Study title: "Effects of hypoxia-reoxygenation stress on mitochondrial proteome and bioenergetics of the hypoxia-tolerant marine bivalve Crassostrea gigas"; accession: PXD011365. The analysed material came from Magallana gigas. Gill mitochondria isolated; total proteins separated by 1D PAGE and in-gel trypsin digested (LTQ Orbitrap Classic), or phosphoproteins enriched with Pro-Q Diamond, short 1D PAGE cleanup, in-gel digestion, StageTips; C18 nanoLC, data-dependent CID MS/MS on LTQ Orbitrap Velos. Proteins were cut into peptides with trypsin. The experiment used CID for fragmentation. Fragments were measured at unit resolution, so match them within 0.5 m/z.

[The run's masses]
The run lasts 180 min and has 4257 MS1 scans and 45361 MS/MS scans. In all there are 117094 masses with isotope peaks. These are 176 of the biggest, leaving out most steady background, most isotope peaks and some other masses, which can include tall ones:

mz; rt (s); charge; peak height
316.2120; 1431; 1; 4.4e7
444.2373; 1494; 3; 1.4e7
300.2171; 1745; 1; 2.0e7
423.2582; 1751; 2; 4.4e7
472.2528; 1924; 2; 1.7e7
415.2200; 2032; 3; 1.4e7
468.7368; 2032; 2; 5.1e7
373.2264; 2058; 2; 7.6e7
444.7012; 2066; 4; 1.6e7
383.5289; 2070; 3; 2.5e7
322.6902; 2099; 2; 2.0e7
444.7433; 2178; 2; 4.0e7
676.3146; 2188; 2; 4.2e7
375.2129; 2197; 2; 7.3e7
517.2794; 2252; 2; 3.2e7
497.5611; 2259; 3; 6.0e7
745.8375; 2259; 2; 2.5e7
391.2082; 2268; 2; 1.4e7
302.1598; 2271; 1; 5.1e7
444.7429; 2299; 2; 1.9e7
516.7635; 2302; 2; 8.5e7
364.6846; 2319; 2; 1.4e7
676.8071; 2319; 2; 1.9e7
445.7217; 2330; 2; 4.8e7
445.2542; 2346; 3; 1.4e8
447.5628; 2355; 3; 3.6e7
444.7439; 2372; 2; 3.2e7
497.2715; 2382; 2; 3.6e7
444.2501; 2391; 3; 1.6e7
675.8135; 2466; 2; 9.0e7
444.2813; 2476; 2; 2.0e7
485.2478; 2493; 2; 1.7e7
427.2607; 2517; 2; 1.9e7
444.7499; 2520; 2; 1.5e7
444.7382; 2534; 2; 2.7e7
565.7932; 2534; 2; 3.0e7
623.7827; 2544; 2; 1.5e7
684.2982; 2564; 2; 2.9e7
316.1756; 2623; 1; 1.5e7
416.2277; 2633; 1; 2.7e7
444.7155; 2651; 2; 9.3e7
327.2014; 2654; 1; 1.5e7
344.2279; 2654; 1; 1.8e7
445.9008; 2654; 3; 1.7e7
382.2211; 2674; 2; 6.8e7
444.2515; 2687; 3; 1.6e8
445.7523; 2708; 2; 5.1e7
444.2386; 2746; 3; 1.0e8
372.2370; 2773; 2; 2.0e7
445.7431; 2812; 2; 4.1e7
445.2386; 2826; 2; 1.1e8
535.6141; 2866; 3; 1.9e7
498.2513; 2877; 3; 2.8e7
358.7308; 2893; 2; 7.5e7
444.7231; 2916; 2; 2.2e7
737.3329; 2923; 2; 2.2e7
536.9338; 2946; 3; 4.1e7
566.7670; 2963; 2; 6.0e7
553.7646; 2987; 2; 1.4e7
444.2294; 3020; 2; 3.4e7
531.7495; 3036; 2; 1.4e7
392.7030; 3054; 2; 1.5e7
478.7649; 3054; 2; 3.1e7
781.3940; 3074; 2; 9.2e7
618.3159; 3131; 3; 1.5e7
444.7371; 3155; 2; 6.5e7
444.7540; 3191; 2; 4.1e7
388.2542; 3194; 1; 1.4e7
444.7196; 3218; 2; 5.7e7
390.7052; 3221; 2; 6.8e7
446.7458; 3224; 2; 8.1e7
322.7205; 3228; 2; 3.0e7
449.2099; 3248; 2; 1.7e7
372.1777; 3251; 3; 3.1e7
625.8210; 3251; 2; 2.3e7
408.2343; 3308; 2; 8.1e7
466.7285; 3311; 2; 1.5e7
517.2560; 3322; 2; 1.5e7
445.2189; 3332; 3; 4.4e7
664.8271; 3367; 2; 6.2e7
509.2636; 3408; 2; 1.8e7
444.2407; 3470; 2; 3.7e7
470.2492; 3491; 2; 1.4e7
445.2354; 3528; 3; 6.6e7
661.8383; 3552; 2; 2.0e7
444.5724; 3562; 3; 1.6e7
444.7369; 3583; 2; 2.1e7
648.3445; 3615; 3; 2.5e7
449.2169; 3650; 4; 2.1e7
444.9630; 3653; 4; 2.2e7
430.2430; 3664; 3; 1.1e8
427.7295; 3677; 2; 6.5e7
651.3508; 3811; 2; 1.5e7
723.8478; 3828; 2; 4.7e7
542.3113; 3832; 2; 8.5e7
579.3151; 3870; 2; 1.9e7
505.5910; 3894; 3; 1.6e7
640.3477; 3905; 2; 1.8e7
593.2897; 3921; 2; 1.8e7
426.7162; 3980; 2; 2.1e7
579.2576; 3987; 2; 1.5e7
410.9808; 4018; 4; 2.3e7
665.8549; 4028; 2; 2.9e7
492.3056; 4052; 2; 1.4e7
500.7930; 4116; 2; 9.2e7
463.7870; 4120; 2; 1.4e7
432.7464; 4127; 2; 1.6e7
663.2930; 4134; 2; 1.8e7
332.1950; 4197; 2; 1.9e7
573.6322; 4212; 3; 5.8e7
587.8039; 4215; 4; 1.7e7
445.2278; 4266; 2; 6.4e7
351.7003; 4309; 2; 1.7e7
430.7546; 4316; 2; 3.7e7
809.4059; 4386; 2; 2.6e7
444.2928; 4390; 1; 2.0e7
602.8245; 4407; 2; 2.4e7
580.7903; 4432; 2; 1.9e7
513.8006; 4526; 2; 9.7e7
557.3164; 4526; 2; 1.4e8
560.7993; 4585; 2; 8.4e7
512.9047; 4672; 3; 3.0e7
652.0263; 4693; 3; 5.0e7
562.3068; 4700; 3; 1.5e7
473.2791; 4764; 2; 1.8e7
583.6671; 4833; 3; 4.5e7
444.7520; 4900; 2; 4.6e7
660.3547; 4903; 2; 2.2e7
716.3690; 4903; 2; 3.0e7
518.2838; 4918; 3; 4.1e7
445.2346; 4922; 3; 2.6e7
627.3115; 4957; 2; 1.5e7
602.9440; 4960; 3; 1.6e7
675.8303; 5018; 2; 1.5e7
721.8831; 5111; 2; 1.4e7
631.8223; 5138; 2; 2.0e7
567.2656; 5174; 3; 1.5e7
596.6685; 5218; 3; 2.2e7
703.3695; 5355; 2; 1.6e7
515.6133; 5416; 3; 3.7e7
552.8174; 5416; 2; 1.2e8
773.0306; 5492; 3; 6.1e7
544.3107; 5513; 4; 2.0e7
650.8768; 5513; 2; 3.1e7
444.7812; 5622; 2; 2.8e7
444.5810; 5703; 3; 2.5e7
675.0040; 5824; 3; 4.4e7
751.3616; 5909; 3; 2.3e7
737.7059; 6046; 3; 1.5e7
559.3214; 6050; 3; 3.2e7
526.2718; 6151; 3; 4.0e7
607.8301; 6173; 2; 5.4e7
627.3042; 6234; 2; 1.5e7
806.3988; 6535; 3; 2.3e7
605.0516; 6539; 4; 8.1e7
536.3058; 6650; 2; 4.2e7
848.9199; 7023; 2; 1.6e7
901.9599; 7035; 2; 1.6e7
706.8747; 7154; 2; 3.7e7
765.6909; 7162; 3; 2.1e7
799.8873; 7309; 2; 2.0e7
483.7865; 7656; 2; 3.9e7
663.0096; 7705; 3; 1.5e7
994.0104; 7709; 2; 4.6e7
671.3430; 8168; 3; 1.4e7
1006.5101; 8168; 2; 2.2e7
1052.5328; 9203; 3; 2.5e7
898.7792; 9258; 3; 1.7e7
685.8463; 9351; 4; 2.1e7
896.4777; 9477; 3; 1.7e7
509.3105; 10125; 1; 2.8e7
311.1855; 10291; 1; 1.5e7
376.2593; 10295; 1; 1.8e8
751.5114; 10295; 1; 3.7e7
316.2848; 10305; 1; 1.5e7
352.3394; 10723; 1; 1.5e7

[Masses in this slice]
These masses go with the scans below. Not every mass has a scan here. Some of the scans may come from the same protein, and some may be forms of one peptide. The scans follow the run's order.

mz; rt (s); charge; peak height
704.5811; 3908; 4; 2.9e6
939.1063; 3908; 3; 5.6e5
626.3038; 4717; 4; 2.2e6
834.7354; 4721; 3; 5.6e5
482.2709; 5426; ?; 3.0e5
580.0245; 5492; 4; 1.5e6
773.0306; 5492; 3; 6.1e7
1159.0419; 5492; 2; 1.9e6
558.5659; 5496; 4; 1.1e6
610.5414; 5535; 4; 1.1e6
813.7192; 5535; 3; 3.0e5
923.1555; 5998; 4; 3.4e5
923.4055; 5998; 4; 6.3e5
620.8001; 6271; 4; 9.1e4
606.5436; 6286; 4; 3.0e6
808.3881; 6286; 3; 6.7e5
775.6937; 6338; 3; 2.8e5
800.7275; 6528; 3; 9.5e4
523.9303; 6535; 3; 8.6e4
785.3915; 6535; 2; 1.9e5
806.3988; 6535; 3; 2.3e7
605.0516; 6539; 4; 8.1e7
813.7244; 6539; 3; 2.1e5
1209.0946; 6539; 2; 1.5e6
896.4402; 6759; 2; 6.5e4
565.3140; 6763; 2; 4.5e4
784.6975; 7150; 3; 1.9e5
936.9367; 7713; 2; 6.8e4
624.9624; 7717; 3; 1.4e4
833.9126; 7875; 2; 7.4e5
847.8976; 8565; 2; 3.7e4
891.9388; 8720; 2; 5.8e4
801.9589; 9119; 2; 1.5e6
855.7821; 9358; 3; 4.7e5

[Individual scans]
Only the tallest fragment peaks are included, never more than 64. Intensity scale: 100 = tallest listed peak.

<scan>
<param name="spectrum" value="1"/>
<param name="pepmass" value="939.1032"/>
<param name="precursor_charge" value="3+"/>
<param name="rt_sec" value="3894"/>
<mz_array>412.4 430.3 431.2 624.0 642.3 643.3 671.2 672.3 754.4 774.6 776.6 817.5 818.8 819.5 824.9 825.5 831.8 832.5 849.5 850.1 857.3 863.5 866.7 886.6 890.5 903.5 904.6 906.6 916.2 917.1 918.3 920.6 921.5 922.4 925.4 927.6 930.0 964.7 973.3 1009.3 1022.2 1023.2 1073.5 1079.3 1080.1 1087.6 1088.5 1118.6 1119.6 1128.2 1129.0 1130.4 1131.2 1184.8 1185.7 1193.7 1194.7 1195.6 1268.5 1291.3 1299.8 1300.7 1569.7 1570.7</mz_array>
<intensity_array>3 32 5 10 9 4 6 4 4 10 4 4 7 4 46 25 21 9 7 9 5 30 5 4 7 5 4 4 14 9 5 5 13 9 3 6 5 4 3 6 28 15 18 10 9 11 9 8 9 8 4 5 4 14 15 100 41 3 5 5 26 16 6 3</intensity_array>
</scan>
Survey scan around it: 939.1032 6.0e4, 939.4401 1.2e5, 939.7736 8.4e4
Leading candidate: IDDPDDKKPEDWDKPEHIPDPDAK
Conf.: 0.90
Alternatives: none in contention
Protein: Calreticulin (A0A8W8KPL5, Magallana gigas)
Assignments: 412.4 = y(4)-18 | 430.3 = y(4) | 431.2 = y(4) 13C | 624.0 = y(11)(2+) | 642.3 = y(6) | 643.3 = y(6) 13C | 671.2 = b(6) | 774.6 = y(13)(2+) | 824.9 = y(21)(3+) | 831.8 = y(14)(2+) | 849.5 = b(14)(2+) | 863.5 = y(22)(3+) | 927.6 = b(8) | 1009.3 = y(17)(2+) | 1022.2 = b(17)-18(2+) | 1073.5 = y(18)(2+) | 1087.6 = b(18)(2+) | 1118.6 = y(10) | 1184.8 = b(20)-18(2+) | 1193.7 = b(20)(2+) | 1268.5 = b(11) | 1299.8 = b(22)(2+) | 1569.7 = b(13) | 1570.7 = b(13) 13C

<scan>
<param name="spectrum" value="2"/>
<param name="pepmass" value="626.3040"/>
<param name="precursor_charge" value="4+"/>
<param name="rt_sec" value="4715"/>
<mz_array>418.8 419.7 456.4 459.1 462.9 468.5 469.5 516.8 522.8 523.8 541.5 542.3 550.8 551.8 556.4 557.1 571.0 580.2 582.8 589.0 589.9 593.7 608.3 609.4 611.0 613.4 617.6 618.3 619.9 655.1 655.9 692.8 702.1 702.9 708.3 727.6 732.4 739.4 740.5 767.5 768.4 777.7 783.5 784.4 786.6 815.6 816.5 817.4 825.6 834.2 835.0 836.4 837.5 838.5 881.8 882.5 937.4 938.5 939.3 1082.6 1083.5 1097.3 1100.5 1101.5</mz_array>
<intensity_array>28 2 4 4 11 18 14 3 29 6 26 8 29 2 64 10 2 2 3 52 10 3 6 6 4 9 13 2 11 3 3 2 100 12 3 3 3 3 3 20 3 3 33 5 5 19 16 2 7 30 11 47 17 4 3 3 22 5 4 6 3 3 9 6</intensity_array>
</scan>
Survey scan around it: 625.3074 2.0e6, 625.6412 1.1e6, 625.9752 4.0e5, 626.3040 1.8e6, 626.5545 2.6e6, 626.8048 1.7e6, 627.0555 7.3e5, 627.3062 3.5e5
Leading candidate: GKWVHPEIDNPEYTPDSNLYK
Conf.: 0.99
Alternatives: none in contention
Protein: Calreticulin (A0A8W8KPL5, Magallana gigas)
Assignments: 418.8 = y(7)(2+) | 468.5 = b(12)(3+) | 522.8 = b(13)(3+) or b(9)-18(2+) | 556.4 = b(14)(3+) | 589.0 = b(10)(2+) | 608.3 = b(5) | 702.1 = b(12)(2+) | 739.4 = y(6) | 783.5 = b(13)(2+) | 834.2 = b(14)(2+) or b(7) | 836.4 = y(7) | 837.5 = y(7) 13C | 882.5 = b(15)(2+) | 937.4 = y(8) | 938.5 = y(8) 13C | 1100.5 = y(9) | 1101.5 = y(9) 13C

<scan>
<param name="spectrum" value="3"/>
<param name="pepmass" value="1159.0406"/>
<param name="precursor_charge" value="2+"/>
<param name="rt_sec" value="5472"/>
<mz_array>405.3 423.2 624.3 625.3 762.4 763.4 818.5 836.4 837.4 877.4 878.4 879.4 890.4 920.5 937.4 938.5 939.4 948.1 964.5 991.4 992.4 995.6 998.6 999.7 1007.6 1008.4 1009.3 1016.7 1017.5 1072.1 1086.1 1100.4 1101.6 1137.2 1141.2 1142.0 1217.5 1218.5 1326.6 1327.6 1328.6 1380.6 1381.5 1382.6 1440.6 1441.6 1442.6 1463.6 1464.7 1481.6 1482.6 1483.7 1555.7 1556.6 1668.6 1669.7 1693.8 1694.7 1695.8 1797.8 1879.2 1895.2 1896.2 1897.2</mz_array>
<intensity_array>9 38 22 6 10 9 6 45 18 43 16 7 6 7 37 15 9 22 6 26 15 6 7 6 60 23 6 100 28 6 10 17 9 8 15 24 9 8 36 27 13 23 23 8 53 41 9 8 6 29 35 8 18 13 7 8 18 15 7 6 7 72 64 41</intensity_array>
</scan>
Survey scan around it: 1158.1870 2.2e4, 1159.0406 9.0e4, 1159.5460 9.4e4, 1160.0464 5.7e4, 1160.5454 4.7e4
Compared with scan 2, this peptide measures about 185.12 Da lighter. Shared peaks include scan 2's y(7), y(8) and y(9).
Leading candidate: WVHPEIDNPEYTPDSNLYK
Conf.: 0.99
Alternatives: none in contention
Protein: Calreticulin (A0A8W8KPL5, Magallana gigas)
Assignments: 405.3 = y(3)-18 or b(3)-18 | 423.2 = y(3) or b(3) | 624.3 = y(5) | 625.3 = y(5) 13C | 762.4 = b(6) | 818.5 = y(7)-18 | 836.4 = y(7) | 837.4 = y(7) 13C | 877.4 = b(7) | 878.4 = b(7) 13C | 890.4 = y(15)-18(2+) | 920.5 = y(8)-17 | 937.4 = y(8) | 938.5 = y(8) 13C | 948.1 = y(16)(2+) or b(16)(2+) | 991.4 = b(8) | 992.4 = b(8) 13C | 1007.6 = y(17)-18(2+) | 1016.7 = y(17)(2+) | 1086.1 = b(18)(2+) | 1100.4 = y(9) | 1101.6 = y(9) 13C | 1217.5 = b(10) | 1218.5 = b(10) 13C | 1326.6 = y(11) | 1327.6 = y(11) 13C | 1380.6 = b(11) | 1381.5 = b(11) 13C | 1440.6 = y(12) | 1441.6 = y(12) 13C | 1463.6 = b(12)-18 | 1481.6 = b(12) | 1555.7 = y(13) | 1556.6 = y(13) 13C | 1668.6 = y(14) | 1669.7 = y(14) 13C | 1693.8 = b(14) | 1694.7 = b(14) 13C | 1797.8 = y(15)

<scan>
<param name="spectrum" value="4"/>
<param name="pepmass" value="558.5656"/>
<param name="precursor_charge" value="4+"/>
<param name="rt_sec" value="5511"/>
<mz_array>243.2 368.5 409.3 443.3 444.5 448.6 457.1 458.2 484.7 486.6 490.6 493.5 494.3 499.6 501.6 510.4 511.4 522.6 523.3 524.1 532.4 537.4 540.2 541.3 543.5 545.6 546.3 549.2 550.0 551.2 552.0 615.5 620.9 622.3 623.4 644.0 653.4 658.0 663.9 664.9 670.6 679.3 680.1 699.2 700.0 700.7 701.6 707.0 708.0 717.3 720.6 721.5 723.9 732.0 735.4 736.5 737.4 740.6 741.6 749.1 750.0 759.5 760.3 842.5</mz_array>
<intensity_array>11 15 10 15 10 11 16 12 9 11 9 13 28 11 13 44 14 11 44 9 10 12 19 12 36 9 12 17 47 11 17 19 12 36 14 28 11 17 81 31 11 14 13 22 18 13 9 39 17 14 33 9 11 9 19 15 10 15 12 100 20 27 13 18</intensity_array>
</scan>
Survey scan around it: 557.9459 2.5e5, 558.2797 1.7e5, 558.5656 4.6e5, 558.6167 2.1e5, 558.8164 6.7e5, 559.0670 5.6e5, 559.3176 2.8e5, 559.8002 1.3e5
Leading candidate: LEK(+57.02)PFSNEGKPLVIQFTVK
Conf.: 0.45
Alternatives: LE(+57.02)KPFSNEGKPLVIQFTVK (0.15); LEKPFSNEGK(+57.02)PLVIQFTVK (0.10)
These differ only in where the modification sits.
Protein: Calreticulin (A0A8W8KPL5, Magallana gigas), if the peptide is right
Assignments, assuming the first: 243.2 = b(2) | 494.3 = y(4) | 615.5 = y(11)(2+) | 622.3 = y(5) | 623.4 = y(5) 13C | 663.9 = y(17)(3+) | 707.0 = y(18)(3+) | 735.4 = y(6) | 749.1 = b(13)(2+) | 759.5 = b(6) | 760.3 = b(6) 13C

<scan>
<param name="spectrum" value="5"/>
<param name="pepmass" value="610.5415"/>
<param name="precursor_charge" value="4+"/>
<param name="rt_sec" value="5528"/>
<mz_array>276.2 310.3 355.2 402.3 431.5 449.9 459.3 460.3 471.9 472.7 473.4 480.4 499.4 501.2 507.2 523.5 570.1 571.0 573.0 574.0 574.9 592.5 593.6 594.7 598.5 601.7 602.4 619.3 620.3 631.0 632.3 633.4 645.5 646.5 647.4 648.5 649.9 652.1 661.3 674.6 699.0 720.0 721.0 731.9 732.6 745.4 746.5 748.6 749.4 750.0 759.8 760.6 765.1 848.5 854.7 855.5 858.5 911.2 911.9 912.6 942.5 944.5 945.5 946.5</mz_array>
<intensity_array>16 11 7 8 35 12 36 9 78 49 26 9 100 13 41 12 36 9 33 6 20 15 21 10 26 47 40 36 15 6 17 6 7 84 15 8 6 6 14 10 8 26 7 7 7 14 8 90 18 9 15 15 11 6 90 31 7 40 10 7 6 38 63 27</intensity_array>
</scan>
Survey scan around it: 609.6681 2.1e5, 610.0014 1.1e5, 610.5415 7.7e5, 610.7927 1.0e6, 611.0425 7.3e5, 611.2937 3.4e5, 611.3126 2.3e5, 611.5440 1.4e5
Leading candidate: KLHGDSPYFVM(+15.99)FGPDIC(+57.02)GPGTK
Conf.: 0.99
Alternatives: none in contention
Protein: Calreticulin (A0A8W8KPL5, Magallana gigas)
Assignments: 276.2 = b(5)(2+) | 310.3 = y(6)(2+) | 402.3 = y(4) | 431.5 = b(11)(3+) | 449.9 = b(8)(2+) | 459.3 = y(5) | 460.3 = y(5) 13C | 480.4 = b(12)(3+) | 499.4 = b(13)(3+) | 501.2 = y(10)(2+) | 570.1 = b(15)(3+) | 573.0 = b(10)(2+) | 574.9 = y(11)(2+) | 619.3 = y(6) | 646.5 = b(11)(2+) | 720.0 = b(12)(2+) | 732.6 = y(7) | 748.6 = b(13)(2+) | 854.7 = b(15)(2+) | 911.2 = b(16)(2+) | 944.5 = y(9)

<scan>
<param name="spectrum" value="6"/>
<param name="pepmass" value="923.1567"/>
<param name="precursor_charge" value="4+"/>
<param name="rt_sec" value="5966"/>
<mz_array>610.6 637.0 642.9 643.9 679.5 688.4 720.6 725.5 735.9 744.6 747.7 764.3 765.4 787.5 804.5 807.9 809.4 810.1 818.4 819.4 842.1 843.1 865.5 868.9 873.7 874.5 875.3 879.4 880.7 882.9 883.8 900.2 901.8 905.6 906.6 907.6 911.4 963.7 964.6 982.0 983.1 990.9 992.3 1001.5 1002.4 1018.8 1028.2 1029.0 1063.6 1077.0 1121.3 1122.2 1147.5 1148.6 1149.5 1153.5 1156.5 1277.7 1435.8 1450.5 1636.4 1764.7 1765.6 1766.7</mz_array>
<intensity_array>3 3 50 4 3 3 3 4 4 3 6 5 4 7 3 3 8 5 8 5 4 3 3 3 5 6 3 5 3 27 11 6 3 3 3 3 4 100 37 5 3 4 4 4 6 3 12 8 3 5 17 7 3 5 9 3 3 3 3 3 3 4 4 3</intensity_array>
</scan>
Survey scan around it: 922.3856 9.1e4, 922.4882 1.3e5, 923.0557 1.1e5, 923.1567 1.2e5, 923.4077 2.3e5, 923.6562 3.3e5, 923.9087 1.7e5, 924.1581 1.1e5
Leading candidate: KPDDWDDEM(+15.99)DGEWEPPQIDNPEYKGEWKPK
Conf.: 0.90
Alternatives: none in contention
Protein: Calreticulin (A0A8W8KPL5, Magallana gigas)
Assignments: 642.9 = y(16)(3+) | 744.6 = y(6) | 809.4 = b(13)-18(2+) | 882.9 = b(14)(2+) | 963.7 = y(16)(2+) | 1001.5 = b(8) | 1028.2 = y(17)(2+) | 1121.3 = y(18)(2+) | 1147.5 = y(9)-17 | 1148.6 = b(9) | 1764.7 = b(14) | 1765.6 = b(14) 13C

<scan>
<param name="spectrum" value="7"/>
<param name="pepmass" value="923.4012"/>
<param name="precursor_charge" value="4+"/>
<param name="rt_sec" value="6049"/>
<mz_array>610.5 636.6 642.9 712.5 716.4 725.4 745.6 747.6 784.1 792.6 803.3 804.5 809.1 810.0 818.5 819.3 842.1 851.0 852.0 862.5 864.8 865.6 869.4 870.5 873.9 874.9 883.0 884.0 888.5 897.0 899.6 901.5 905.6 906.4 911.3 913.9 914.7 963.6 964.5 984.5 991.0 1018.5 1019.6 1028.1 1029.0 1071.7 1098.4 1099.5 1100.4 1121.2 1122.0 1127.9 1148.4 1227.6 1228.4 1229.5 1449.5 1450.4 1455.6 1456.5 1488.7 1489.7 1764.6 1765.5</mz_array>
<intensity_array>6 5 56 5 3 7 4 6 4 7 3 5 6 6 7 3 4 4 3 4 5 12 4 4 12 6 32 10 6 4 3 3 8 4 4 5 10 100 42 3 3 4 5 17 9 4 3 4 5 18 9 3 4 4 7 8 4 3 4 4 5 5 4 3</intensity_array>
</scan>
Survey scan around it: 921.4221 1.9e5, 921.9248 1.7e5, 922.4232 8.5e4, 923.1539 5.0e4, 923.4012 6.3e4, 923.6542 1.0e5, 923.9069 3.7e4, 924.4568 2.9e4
Leading candidate: KPDDWDDEM(+15.99)DGEWEPPQIDNPEYKGEWKPK picked at isotope +1
Conf.: 0.75
Alternatives: KPDDWDDEM(+15.99)DGEWEPPQIDN(+0.98)PEYKGEWKPK (0.05)
Protein: Calreticulin (A0A8W8KPL5, Magallana gigas), if the peptide is right
Assignments, assuming the first: 642.9 = y(16)(3+) | 725.4 = b(12)(2+) | 873.9 = b(14)-18(2+) | 883.0 = b(14)(2+) | 914.7 = y(15)(2+) | 963.6 = y(16)(2+) | 1018.5 = y(8)-17 | 1028.1 = y(17)(2+) | 1100.4 = b(18)(2+) | 1121.2 = y(18)(2+) | 1148.4 = b(9) | 1449.5 = b(12) | 1450.4 = b(12) 13C | 1764.6 = b(14) | 1765.5 = b(14) 13C

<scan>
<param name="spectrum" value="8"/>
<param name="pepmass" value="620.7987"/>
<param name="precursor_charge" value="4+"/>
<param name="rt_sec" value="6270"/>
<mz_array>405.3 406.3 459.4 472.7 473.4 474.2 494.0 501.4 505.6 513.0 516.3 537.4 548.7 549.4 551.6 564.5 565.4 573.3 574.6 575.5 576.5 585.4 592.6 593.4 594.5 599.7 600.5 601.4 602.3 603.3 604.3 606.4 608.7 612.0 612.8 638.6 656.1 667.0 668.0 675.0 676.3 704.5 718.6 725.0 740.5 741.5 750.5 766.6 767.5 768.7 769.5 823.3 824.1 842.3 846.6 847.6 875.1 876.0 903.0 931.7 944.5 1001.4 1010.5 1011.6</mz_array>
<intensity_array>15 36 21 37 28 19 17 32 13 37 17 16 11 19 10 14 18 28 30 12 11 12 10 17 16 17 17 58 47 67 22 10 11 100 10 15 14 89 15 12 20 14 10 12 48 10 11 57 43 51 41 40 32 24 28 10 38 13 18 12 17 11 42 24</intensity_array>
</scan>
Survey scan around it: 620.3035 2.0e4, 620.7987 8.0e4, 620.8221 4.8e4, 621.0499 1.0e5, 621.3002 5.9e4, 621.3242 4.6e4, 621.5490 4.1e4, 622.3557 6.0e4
Leading candidate: KLH(+57.02)GDSPYFVMFGPDIC(+57.02)GPGTK
Conf.: 0.35
Alternatives: KLHGD(+57.02)SPYFVMFGPDIC(+57.02)GPGTK (0.20); K(+57.02)LHGDSPYFVMFGPDIC(+57.02)GPGTK (0.10); KLHGDSPYFVM(+57.02)FGPDIC(+57.02)GPGTK (0.05)
These differ only in where the modification sits.
Protein: Calreticulin (A0A8W8KPL5, Magallana gigas), if the peptide is right
Assignments, assuming the first: 459.4 = y(5) | 472.7 = y(9)(2+) | 501.4 = y(10)(2+) | 513.0 = b(13)(3+) | 601.4 = b(10)(2+) | 667.0 = b(11)(2+) | 740.5 = b(12)(2+) | 768.7 = b(13)(2+) | 875.1 = b(15)(2+) | 931.7 = b(16)(2+) | 944.5 = y(9) | 1001.4 = y(10)

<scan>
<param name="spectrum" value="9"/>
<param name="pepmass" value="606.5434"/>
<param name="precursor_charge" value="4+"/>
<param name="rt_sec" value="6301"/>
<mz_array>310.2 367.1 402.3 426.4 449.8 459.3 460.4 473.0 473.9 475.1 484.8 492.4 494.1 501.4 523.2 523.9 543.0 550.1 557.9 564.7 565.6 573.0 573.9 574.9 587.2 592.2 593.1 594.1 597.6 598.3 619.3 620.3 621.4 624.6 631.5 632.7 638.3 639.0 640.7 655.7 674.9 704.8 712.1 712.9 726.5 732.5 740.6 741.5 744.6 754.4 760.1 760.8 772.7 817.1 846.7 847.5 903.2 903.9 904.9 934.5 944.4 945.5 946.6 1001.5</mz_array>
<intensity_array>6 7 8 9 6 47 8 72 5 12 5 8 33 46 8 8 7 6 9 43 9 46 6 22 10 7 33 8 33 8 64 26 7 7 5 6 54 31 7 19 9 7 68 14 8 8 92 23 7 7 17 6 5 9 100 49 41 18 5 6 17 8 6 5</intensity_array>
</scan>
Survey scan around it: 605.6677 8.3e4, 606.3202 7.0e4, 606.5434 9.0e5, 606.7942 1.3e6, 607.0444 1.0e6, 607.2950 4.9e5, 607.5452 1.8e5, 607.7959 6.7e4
Compared with scan 5, the neutral mass is about 15.99 Da lighter. The peaks in common include scan 5's y(4), y(5), y(6), y(6)(2+), y(7), y(9), y(10)(2+) and y(11)(2+). Moved by the same mass, divided by the ion's charge: scan 5's b(12)(2+) to 712.1, b(12)(3+) to 475.1, b(13)(2+) to 740.6, b(13)(3+) to 494.1, b(15)(2+) to 846.7.
Leading candidate: KLHGDSPYFVMFGPDIC(+57.02)GPGTK
Conf.: 0.99
Alternatives: none in contention
Protein: Calreticulin (A0A8W8KPL5, Magallana gigas)
Assignments: 310.2 = y(6)(2+) | 402.3 = y(4) | 449.8 = b(8)(2+) | 459.3 = y(5) | 460.4 = y(5) 13C | 473.0 = y(9)(2+) | 475.1 = b(12)(3+) | 494.1 = b(13)(3+) | 501.4 = y(10)(2+) | 564.7 = b(15)(3+) | 573.0 = b(10)(2+) | 574.9 = y(11)(2+) | 619.3 = y(6) | 638.3 = b(6) or b(11)(2+) | 655.7 = b(17)(3+) | 674.9 = b(18)(3+) | 712.1 = b(12)(2+) | 732.5 = y(7) | 740.6 = b(13)(2+) | 846.7 = b(15)(2+) | 903.2 = b(16)(2+) | 944.4 = y(9) | 945.5 = y(9) 13C | 1001.5 = y(10)

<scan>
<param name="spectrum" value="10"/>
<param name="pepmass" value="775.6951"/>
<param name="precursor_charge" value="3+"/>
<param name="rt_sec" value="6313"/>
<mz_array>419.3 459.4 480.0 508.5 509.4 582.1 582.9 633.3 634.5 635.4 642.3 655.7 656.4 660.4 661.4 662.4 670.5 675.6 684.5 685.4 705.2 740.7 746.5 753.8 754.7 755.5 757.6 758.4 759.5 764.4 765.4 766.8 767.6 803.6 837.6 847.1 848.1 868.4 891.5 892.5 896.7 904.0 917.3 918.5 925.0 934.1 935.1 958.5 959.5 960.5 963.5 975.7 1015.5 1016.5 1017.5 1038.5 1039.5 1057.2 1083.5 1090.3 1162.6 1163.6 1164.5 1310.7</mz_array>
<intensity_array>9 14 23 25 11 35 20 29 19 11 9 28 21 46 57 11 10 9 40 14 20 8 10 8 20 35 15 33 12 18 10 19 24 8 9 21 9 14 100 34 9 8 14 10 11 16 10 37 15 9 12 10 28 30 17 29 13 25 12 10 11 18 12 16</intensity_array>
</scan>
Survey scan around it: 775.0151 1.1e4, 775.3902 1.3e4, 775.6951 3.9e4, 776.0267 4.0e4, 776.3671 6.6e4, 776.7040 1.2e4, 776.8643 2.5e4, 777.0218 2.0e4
Leading candidate: LHGDSPYFVM(+15.99)FGPDIC(+71.04)GPGTK
Conf.: 0.75
Alternatives: none in contention
Protein: Calreticulin (A0A8W8KPL5, Magallana gigas), if the peptide is right
Assignments: 459.4 = y(5) or b(8)(2+) | 480.0 = y(9)(2+) | 508.5 = y(10)(2+) | 582.1 = y(11)(2+) or b(10)(2+) | 633.3 = y(6) | 655.7 = y(12)(2+) or b(11)(2+) | 675.6 = b(12)-18(2+) | 684.5 = b(12)(2+) | 705.2 = y(13)(2+) | 746.5 = y(7) | 847.1 = b(15)(2+) | 917.3 = b(8) | 918.5 = b(8) 13C | 934.1 = b(16)(2+) | 958.5 = y(9) | 959.5 = y(9) 13C | 1015.5 = y(10) | 1016.5 = b(9) | 1017.5 = b(9) 13C | 1090.3 = b(20)(2+) | 1162.6 = y(11) | 1163.6 = b(10) | 1164.5 = b(10) 13C | 1310.7 = b(11)

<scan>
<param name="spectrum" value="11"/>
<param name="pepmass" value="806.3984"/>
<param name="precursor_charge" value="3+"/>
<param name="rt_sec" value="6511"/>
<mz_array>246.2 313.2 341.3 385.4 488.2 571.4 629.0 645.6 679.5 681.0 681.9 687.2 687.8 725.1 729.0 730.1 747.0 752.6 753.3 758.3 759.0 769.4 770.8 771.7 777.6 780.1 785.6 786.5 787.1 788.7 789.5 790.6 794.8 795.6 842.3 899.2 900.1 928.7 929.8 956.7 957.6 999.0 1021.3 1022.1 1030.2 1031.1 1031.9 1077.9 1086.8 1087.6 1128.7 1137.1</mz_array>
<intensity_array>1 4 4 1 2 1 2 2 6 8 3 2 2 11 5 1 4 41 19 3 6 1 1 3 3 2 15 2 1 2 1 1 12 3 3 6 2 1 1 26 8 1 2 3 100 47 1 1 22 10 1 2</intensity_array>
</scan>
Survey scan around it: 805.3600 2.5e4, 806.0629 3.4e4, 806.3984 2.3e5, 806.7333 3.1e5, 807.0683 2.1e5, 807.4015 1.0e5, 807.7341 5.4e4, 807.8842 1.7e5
Leading candidate: SGTIFDNILVTDDEKHAEEVGK
Conf.: 0.99
Alternatives: none in contention
Protein: Calreticulin (A0A8W8KPL5, Magallana gigas)
Assignments: 341.3 = b(4)-18 | 679.5 = y(12)(2+) | 681.0 = y(18)-18(3+) | 725.1 = y(19)(3+) | 729.0 = y(13)(2+) | 777.6 = y(21)(3+) | 785.6 = y(14)(2+) | 842.3 = y(15)(2+) | 899.2 = y(16)(2+) | 956.7 = y(17)(2+) | 1030.2 = y(18)(2+) | 1086.8 = y(19)(2+) | 1137.1 = y(20)(2+)

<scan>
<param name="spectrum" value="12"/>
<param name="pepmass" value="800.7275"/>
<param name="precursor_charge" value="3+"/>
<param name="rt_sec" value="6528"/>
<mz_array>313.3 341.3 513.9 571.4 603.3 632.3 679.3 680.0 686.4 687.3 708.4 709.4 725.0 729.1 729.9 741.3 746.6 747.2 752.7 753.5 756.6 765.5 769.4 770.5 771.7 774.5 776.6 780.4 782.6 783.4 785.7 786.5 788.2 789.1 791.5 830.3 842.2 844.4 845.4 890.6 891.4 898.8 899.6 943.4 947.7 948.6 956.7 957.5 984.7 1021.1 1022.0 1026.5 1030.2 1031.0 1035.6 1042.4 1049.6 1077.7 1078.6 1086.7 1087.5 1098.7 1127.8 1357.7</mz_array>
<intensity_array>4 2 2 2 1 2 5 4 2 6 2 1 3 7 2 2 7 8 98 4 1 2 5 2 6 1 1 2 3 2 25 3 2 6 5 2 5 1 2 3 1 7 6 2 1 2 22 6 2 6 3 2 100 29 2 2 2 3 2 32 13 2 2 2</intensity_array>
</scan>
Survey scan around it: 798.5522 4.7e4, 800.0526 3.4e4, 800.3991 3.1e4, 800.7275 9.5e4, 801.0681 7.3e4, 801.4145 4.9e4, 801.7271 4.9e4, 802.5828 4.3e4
Leading candidate: unidentified

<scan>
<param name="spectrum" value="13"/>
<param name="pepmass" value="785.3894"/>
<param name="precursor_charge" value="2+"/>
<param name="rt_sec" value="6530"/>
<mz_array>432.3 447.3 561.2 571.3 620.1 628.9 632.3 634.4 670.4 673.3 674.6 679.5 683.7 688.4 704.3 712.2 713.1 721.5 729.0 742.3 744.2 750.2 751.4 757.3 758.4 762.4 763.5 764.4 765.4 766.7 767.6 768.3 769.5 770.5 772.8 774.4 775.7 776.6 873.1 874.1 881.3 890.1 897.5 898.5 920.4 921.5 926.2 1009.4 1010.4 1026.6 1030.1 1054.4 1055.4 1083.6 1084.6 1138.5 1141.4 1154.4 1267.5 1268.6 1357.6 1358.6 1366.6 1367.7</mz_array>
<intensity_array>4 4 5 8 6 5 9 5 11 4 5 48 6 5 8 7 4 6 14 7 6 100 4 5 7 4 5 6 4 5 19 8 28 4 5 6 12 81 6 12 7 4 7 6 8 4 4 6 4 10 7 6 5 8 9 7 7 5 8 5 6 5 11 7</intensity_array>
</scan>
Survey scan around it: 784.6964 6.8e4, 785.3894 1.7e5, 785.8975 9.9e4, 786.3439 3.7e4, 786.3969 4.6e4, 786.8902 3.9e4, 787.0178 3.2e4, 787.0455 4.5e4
Leading candidate: LVTDDEKHAEEVGK
Conf.: 0.99
Alternatives: none in contention
Protein: Calreticulin (A0A8W8KPL5, Magallana gigas)
Assignments: 432.3 = y(4) | 561.2 = y(5) | 571.3 = y(10)(2+) | 632.3 = y(6) | 670.4 = y(12)-18(2+) | 673.3 = b(6) | 679.5 = y(12)(2+) | 729.0 = y(13)(2+) | 769.5 = y(7) | 770.5 = y(7) 13C | 776.6 = parent-18(2+) | 897.5 = y(8) | 920.4 = b(8)-18 | 1026.6 = y(9) | 1138.5 = b(10) | 1267.5 = b(11) | 1268.6 = b(11) 13C | 1357.6 = y(12) | 1358.6 = y(12) 13C | 1366.6 = b(12) | 1367.7 = b(12) 13C

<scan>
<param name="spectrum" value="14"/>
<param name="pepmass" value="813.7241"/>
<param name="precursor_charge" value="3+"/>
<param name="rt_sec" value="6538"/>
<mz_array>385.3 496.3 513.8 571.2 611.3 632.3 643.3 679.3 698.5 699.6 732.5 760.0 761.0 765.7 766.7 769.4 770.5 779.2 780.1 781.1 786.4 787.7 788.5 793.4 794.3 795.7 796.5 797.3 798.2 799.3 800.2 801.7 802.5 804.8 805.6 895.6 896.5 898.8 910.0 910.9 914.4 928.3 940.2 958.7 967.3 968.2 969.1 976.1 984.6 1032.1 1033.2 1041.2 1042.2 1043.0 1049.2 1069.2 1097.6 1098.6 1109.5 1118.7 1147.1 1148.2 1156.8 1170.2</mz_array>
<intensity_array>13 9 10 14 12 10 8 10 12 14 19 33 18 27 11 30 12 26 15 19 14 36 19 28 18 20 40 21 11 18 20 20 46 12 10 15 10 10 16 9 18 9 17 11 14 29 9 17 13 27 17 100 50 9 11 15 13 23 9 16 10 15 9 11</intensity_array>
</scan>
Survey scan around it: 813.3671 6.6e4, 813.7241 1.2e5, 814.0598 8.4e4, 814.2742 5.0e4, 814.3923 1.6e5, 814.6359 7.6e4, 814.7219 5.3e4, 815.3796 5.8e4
Relative to scan 11, this peptide measures about 21.98 Da heavier. The peaks in common include that scan's y(12)(2+). Moved by the same mass, divided by the ion's charge: scan 11's y(18)(2+) to 1041.2, y(19)(2+) to 1097.6, y(20)(2+) to 1148.2.
Leading candidate: SGTIFDNILVTDDEKHAEEVGK plus a sodium ion in place of a proton (+21.982 Da), site not determined
Conf.: 0.90
Alternatives: none in contention
Protein: Calreticulin (A0A8W8KPL5, Magallana gigas)
Assignments: 632.3 = y(6) | 643.3 = b(6) | 679.3 = y(12)(2+) | 769.4 = y(7) | 770.5 = y(7) 13C | 940.2 = b(17)(2+) | 1041.2 = y(18)(2+) | 1069.2 = b(19)(2+) | 1097.6 = y(19)(2+) | 1118.7 = b(20)(2+) | 1147.1 = b(21)(2+) | 1148.2 = y(20)(2+)

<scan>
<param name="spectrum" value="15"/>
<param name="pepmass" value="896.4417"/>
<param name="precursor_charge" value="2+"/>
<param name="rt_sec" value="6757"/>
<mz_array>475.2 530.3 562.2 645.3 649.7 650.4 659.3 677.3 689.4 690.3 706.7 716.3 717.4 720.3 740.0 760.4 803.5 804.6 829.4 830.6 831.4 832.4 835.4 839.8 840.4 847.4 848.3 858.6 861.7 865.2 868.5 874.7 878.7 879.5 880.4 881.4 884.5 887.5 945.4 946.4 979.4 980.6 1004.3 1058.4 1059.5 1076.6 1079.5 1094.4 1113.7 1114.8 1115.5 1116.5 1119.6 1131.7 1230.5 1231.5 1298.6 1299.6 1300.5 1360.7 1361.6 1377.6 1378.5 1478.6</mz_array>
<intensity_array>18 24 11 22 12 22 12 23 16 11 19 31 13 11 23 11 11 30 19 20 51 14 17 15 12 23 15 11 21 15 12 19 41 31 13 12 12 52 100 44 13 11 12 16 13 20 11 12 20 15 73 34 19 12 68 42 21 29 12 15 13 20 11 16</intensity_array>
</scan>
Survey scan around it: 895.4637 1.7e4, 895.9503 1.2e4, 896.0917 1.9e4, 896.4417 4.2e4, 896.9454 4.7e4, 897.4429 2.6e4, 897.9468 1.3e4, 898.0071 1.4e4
Leading candidate: IAETFDGLNDADEIIR
Conf.: 0.99
Alternatives: none in contention
Protein: Dynein heavy chain 6, axonemal (CGI_10020015, K1QKN4, Magallana gigas)
Assignments: 530.3 = y(4) | 562.2 = b(5) | 645.3 = y(5) | 659.3 = b(6)-18 | 677.3 = b(6) | 689.4 = y(12)(2+) | 716.3 = y(6) | 717.4 = y(6) 13C | 740.0 = y(13)(2+) | 804.6 = y(14)(2+) | 829.4 = b(8)-18 | 831.4 = y(7) | 832.4 = y(7) 13C | 847.4 = b(8) | 848.3 = b(8) 13C | 887.5 = parent-18(2+) | 945.4 = y(8) | 946.4 = y(8) 13C | 1058.4 = y(9) or b(10)-18 | 1115.5 = y(10) | 1116.5 = y(10) 13C | 1230.5 = y(11) | 1231.5 = y(11) 13C | 1377.6 = y(12) | 1378.5 = y(12) 13C | 1478.6 = y(13)

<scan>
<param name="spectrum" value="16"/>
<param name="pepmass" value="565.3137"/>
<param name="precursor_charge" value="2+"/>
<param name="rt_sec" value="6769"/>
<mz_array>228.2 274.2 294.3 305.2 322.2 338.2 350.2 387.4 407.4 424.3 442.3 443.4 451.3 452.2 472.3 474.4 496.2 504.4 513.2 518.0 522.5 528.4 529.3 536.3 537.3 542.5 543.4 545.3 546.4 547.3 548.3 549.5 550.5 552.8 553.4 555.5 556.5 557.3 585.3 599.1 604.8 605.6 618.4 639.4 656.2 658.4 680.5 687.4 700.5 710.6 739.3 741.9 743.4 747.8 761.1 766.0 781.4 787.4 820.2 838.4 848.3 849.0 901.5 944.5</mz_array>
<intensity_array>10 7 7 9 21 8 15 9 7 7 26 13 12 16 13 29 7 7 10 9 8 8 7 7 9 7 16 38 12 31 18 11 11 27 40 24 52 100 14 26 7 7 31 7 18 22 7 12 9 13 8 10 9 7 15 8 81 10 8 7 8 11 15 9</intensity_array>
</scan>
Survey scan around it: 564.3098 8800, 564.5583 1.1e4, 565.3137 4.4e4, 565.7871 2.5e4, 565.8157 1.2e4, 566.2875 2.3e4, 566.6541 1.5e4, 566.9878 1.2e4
Leading candidate: DLNELASIVR
Conf.: 0.99
Alternatives: none in contention
Protein: Dynein heavy chain 6, axonemal (CGI_10020015, K1QKN4, Magallana gigas)
Assignments: 274.2 = y(2) | 387.4 = y(3) | 451.3 = y(8)(2+) | 472.3 = b(4) | 474.4 = y(4) | 528.4 = y(5)-17 | 545.3 = y(5) | 546.4 = y(5) 13C | 556.5 = parent-18(2+) | 585.3 = b(5) | 639.4 = b(6)-17 | 656.2 = b(6) | 658.4 = y(6) | 743.4 = b(7) | 787.4 = y(7) | 838.4 = b(8)-18 | 901.5 = y(8)

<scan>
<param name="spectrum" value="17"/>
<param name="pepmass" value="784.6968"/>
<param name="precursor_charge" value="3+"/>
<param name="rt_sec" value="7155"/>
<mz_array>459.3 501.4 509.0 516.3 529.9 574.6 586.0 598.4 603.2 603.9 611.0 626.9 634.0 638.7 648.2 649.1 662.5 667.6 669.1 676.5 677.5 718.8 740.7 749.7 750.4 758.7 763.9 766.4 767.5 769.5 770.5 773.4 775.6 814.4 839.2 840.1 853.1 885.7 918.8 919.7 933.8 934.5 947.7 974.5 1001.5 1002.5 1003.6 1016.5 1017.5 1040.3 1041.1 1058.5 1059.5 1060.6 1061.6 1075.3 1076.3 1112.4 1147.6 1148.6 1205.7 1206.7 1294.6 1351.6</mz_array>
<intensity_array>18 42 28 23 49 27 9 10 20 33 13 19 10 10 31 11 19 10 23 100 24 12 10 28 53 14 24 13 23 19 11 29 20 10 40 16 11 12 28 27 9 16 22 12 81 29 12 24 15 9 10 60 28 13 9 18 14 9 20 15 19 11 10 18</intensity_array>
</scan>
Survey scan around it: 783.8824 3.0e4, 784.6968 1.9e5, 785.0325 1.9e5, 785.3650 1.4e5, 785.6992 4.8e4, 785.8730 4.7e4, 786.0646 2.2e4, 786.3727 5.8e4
Leading candidate: unassigned

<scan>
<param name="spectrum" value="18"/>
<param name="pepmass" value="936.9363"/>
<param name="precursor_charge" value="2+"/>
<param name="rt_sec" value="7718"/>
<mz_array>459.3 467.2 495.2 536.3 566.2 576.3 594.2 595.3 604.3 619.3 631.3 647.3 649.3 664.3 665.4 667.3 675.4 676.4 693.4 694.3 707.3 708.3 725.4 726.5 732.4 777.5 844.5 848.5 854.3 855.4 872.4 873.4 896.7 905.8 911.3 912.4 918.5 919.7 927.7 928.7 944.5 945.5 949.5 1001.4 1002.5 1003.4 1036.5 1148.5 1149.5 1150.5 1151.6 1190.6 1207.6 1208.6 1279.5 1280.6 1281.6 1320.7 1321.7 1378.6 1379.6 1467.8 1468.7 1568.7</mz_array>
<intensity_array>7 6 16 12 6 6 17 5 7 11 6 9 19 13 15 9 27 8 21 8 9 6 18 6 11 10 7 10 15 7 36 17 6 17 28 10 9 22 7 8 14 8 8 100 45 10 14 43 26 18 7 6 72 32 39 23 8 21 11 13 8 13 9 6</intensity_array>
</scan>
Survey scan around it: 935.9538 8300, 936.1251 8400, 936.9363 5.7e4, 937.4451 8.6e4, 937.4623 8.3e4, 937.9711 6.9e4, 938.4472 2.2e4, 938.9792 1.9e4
Compared with scan 9, this peptide measures about 550.29 Da lighter. Shared peaks include that scan's y(5), y(6), y(7), y(9) and y(10).
Leading candidate: SPYFVMFGPDIC(+57.02)GPGTK
Conf.: 0.99
Alternatives: none in contention
Protein: Calreticulin (A0A8W8KPL5, Magallana gigas)
Assignments: 459.3 = y(5) | 467.2 = a(4) | 495.2 = b(4) | 566.2 = a(5) | 576.3 = b(5)-18 | 594.2 = b(5) | 595.3 = b(5) 13C | 619.3 = y(6) | 631.3 = y(12)-18(2+) | 707.3 = b(6)-18 | 725.4 = b(6) | 726.5 = b(6) 13C | 732.4 = y(7) | 844.5 = a(7) | 854.3 = b(7)-18 | 872.4 = b(7) | 873.4 = b(7) 13C | 911.3 = b(8)-18 | 912.4 = b(8)-18 13C | 944.5 = y(9) | 945.5 = y(9) 13C | 1001.4 = y(10) | 1002.5 = y(10) 13C | 1148.5 = y(11) | 1149.5 = y(11) 13C | 1279.5 = y(12) | 1280.6 = y(12) 13C | 1378.6 = y(13) | 1379.6 = y(13) 13C | 1568.7 = b(14)

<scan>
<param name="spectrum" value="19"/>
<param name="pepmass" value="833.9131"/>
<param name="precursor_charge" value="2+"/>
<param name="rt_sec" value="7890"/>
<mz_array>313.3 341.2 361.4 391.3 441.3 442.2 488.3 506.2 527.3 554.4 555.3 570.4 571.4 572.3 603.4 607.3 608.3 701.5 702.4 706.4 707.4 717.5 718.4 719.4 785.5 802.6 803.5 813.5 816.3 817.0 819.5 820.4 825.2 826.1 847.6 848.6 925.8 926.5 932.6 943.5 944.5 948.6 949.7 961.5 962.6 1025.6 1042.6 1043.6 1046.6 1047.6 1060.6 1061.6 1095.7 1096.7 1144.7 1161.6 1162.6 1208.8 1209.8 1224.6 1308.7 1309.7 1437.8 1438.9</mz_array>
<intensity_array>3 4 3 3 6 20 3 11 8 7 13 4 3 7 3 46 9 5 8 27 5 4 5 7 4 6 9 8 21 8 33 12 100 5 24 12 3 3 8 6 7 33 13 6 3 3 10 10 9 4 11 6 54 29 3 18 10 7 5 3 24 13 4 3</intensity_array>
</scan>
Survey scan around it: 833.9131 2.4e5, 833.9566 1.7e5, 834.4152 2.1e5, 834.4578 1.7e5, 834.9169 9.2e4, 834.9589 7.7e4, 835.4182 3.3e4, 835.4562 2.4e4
Leading candidate: SGTIFDNILVTDDEK
Conf.: 0.99
Alternatives: none in contention
Protein: Calreticulin (A0A8W8KPL5, Magallana gigas)
Assignments: 341.2 = b(4)-18 | 391.3 = y(3) | 506.2 = y(4) or b(5) | 603.4 = b(6)-18 | 607.3 = y(5) | 608.3 = y(5) 13C | 706.4 = y(6) | 717.5 = b(7)-18 | 718.4 = b(7)-17 | 819.5 = y(7) | 820.4 = y(7) 13C | 825.2 = parent-18(2+) | 932.6 = y(8) | 943.5 = b(9)-18 | 944.5 = b(9)-17 | 961.5 = b(9) | 962.6 = b(9) 13C | 1042.6 = b(10)-18 | 1046.6 = y(9) | 1047.6 = y(9) 13C | 1060.6 = b(10) | 1061.6 = b(10) 13C | 1161.6 = y(10) | 1162.6 = y(10) 13C | 1308.7 = y(11) | 1309.7 = y(11) 13C

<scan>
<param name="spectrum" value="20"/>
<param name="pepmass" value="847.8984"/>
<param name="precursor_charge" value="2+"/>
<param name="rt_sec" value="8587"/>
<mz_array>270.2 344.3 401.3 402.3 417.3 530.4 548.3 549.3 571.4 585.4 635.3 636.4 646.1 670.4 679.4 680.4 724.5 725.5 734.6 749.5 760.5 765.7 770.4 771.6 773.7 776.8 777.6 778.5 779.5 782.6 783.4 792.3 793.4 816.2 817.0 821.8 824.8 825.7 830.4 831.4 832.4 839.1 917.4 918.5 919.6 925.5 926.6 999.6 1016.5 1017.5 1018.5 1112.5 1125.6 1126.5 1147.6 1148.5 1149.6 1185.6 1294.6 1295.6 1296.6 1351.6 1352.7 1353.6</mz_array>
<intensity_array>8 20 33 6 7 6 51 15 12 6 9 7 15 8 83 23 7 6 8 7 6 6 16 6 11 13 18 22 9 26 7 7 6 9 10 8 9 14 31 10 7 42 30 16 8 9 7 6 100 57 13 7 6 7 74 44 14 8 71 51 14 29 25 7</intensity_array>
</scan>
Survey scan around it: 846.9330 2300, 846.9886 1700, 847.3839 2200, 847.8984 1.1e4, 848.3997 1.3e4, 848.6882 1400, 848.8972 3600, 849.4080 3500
Leading candidate: LHGDSPYFVMFGPDI
Conf.: 0.99
Alternatives: none in contention
Protein: Calreticulin (A0A8W8KPL5, Magallana gigas)
Assignments: 344.3 = y(3) | 401.3 = y(4) | 402.3 = y(4) 13C | 530.4 = y(5)-18 | 548.3 = y(5) | 549.3 = y(5) 13C | 679.4 = y(6) | 680.4 = y(6) 13C | 760.5 = y(7)-18 | 770.4 = b(7) | 771.6 = b(7) 13C | 778.5 = y(7) | 779.5 = y(7) 13C | 782.6 = b(14)(2+) or y(14)-18(2+) | 839.1 = parent-18(2+) | 917.4 = b(8) | 918.5 = b(8) 13C | 925.5 = y(8) | 926.6 = y(8) 13C | 1016.5 = b(9) | 1017.5 = b(9) 13C | 1147.6 = b(10) | 1148.5 = b(10) 13C | 1185.6 = y(10) | 1294.6 = b(11) | 1295.6 = b(11) 13C | 1351.6 = b(12) | 1352.7 = b(12) 13C

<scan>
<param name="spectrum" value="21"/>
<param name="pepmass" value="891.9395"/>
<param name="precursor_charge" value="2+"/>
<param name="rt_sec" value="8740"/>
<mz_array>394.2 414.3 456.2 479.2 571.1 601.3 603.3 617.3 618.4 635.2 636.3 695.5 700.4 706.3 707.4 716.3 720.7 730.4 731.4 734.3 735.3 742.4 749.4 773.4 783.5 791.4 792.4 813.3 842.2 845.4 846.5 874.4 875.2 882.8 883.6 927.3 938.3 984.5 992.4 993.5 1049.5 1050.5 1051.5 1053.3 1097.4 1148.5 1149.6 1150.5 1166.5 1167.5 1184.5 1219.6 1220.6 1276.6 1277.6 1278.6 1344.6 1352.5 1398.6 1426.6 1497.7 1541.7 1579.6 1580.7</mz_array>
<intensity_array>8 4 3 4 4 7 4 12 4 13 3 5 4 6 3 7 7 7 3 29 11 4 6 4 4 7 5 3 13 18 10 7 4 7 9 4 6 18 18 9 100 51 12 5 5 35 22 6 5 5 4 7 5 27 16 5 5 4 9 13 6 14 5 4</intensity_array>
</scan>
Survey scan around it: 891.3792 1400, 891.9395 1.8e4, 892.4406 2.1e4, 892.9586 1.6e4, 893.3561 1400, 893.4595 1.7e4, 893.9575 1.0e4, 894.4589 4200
Leading candidate: unassigned

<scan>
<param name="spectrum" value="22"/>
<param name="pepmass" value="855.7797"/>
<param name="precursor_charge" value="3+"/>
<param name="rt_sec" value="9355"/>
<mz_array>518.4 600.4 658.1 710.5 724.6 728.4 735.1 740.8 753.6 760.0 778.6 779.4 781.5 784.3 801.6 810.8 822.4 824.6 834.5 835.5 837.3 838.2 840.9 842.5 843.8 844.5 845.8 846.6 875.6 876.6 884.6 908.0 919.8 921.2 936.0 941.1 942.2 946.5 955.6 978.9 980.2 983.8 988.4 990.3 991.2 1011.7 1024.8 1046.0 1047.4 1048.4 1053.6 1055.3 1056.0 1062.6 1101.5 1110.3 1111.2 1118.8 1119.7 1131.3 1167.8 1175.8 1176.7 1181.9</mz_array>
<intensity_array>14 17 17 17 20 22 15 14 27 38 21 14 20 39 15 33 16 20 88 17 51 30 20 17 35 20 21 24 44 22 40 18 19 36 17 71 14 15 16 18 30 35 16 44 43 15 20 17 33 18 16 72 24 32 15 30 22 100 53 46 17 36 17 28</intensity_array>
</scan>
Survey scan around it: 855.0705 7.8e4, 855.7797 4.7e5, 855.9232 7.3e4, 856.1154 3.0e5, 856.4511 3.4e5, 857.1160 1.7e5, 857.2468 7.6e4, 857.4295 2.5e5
Leading candidate: none found

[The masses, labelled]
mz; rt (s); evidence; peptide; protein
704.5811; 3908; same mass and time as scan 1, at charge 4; IDDPDDKKPEDWDKPEHIPDPDAK; Calreticulin (A0A8W8KPL5)
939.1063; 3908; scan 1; IDDPDDKKPEDWDKPEHIPDPDAK; Calreticulin (A0A8W8KPL5)
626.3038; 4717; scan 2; GKWVHPEIDNPEYTPDSNLYK; Calreticulin (A0A8W8KPL5)
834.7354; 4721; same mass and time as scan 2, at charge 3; GKWVHPEIDNPEYTPDSNLYK; Calreticulin (A0A8W8KPL5)
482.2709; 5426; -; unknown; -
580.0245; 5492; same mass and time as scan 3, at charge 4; WVHPEIDNPEYTPDSNLYK; Calreticulin (A0A8W8KPL5)
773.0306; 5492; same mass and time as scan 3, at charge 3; WVHPEIDNPEYTPDSNLYK; Calreticulin (A0A8W8KPL5)
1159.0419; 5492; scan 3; WVHPEIDNPEYTPDSNLYK; Calreticulin (A0A8W8KPL5)
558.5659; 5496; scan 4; LEK(+57.02)PFSNEGKPLVIQFTVK (only a guess); Calreticulin (A0A8W8KPL5), if the peptide is right
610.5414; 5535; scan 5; KLHGDSPYFVM(+15.99)FGPDIC(+57.02)GPGTK; Calreticulin (A0A8W8KPL5)
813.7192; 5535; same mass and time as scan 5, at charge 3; KLHGDSPYFVM(+15.99)FGPDIC(+57.02)GPGTK; Calreticulin (A0A8W8KPL5)
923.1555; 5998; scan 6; KPDDWDDEM(+15.99)DGEWEPPQIDNPEYKGEWKPK; Calreticulin (A0A8W8KPL5)
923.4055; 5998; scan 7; KPDDWDDEM(+15.99)DGEWEPPQIDNPEYKGEWKPK picked at isotope +1 (uncertain); Calreticulin (A0A8W8KPL5), if the peptide is right
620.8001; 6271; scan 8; KLH(+57.02)GDSPYFVMFGPDIC(+57.02)GPGTK (only a guess); Calreticulin (A0A8W8KPL5), if the peptide is right
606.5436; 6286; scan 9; KLHGDSPYFVMFGPDIC(+57.02)GPGTK; Calreticulin (A0A8W8KPL5)
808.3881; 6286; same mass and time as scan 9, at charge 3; KLHGDSPYFVMFGPDIC(+57.02)GPGTK; Calreticulin (A0A8W8KPL5)
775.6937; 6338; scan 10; LHGDSPYFVM(+15.99)FGPDIC(+71.04)GPGTK (uncertain); Calreticulin (A0A8W8KPL5), if the peptide is right
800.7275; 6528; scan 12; unknown; -
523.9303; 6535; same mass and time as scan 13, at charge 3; LVTDDEKHAEEVGK; Calreticulin (A0A8W8KPL5)
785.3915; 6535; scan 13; LVTDDEKHAEEVGK; Calreticulin (A0A8W8KPL5)
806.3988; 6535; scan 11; SGTIFDNILVTDDEKHAEEVGK; Calreticulin (A0A8W8KPL5)
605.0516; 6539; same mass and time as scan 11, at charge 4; SGTIFDNILVTDDEKHAEEVGK; Calreticulin (A0A8W8KPL5)
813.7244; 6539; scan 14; SGTIFDNILVTDDEKHAEEVGK with a sodium ion in place of a proton (+21.982 Da); the site is not settled; Calreticulin (A0A8W8KPL5)
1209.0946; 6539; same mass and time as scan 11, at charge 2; SGTIFDNILVTDDEKHAEEVGK; Calreticulin (A0A8W8KPL5)
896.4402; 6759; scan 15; IAETFDGLNDADEIIR; Dynein heavy chain 6, axonemal (K1QKN4)
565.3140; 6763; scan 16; DLNELASIVR; Dynein heavy chain 6, axonemal (K1QKN4)
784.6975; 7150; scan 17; unknown; -
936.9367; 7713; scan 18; SPYFVMFGPDIC(+57.02)GPGTK; Calreticulin (A0A8W8KPL5)
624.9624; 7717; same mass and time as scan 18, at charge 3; SPYFVMFGPDIC(+57.02)GPGTK; Calreticulin (A0A8W8KPL5)
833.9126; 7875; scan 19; SGTIFDNILVTDDEK; Calreticulin (A0A8W8KPL5)
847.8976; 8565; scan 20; LHGDSPYFVMFGPDI; Calreticulin (A0A8W8KPL5)
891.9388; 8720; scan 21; unknown; -
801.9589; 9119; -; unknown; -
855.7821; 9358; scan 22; unknown; -

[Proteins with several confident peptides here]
- Scans 1, 2, 3, 5, 6, 9, 11, 13, 14, 18, 19 and 20: 10 peptides of Calreticulin (A0A8W8KPL5, Magallana gigas). These scans cover residues 149-170, 253-306, 315-335 and 351-372 of its 442 residues. Scans 4, 7, 8 and 10 may belong here too.
- Scans 15 and 16: 2 peptides of Dynein heavy chain 6, axonemal (CGI_10020015, K1QKN4, Magallana gigas). These scans cover residues 197-212 and 1334-1343 of its 4552 residues.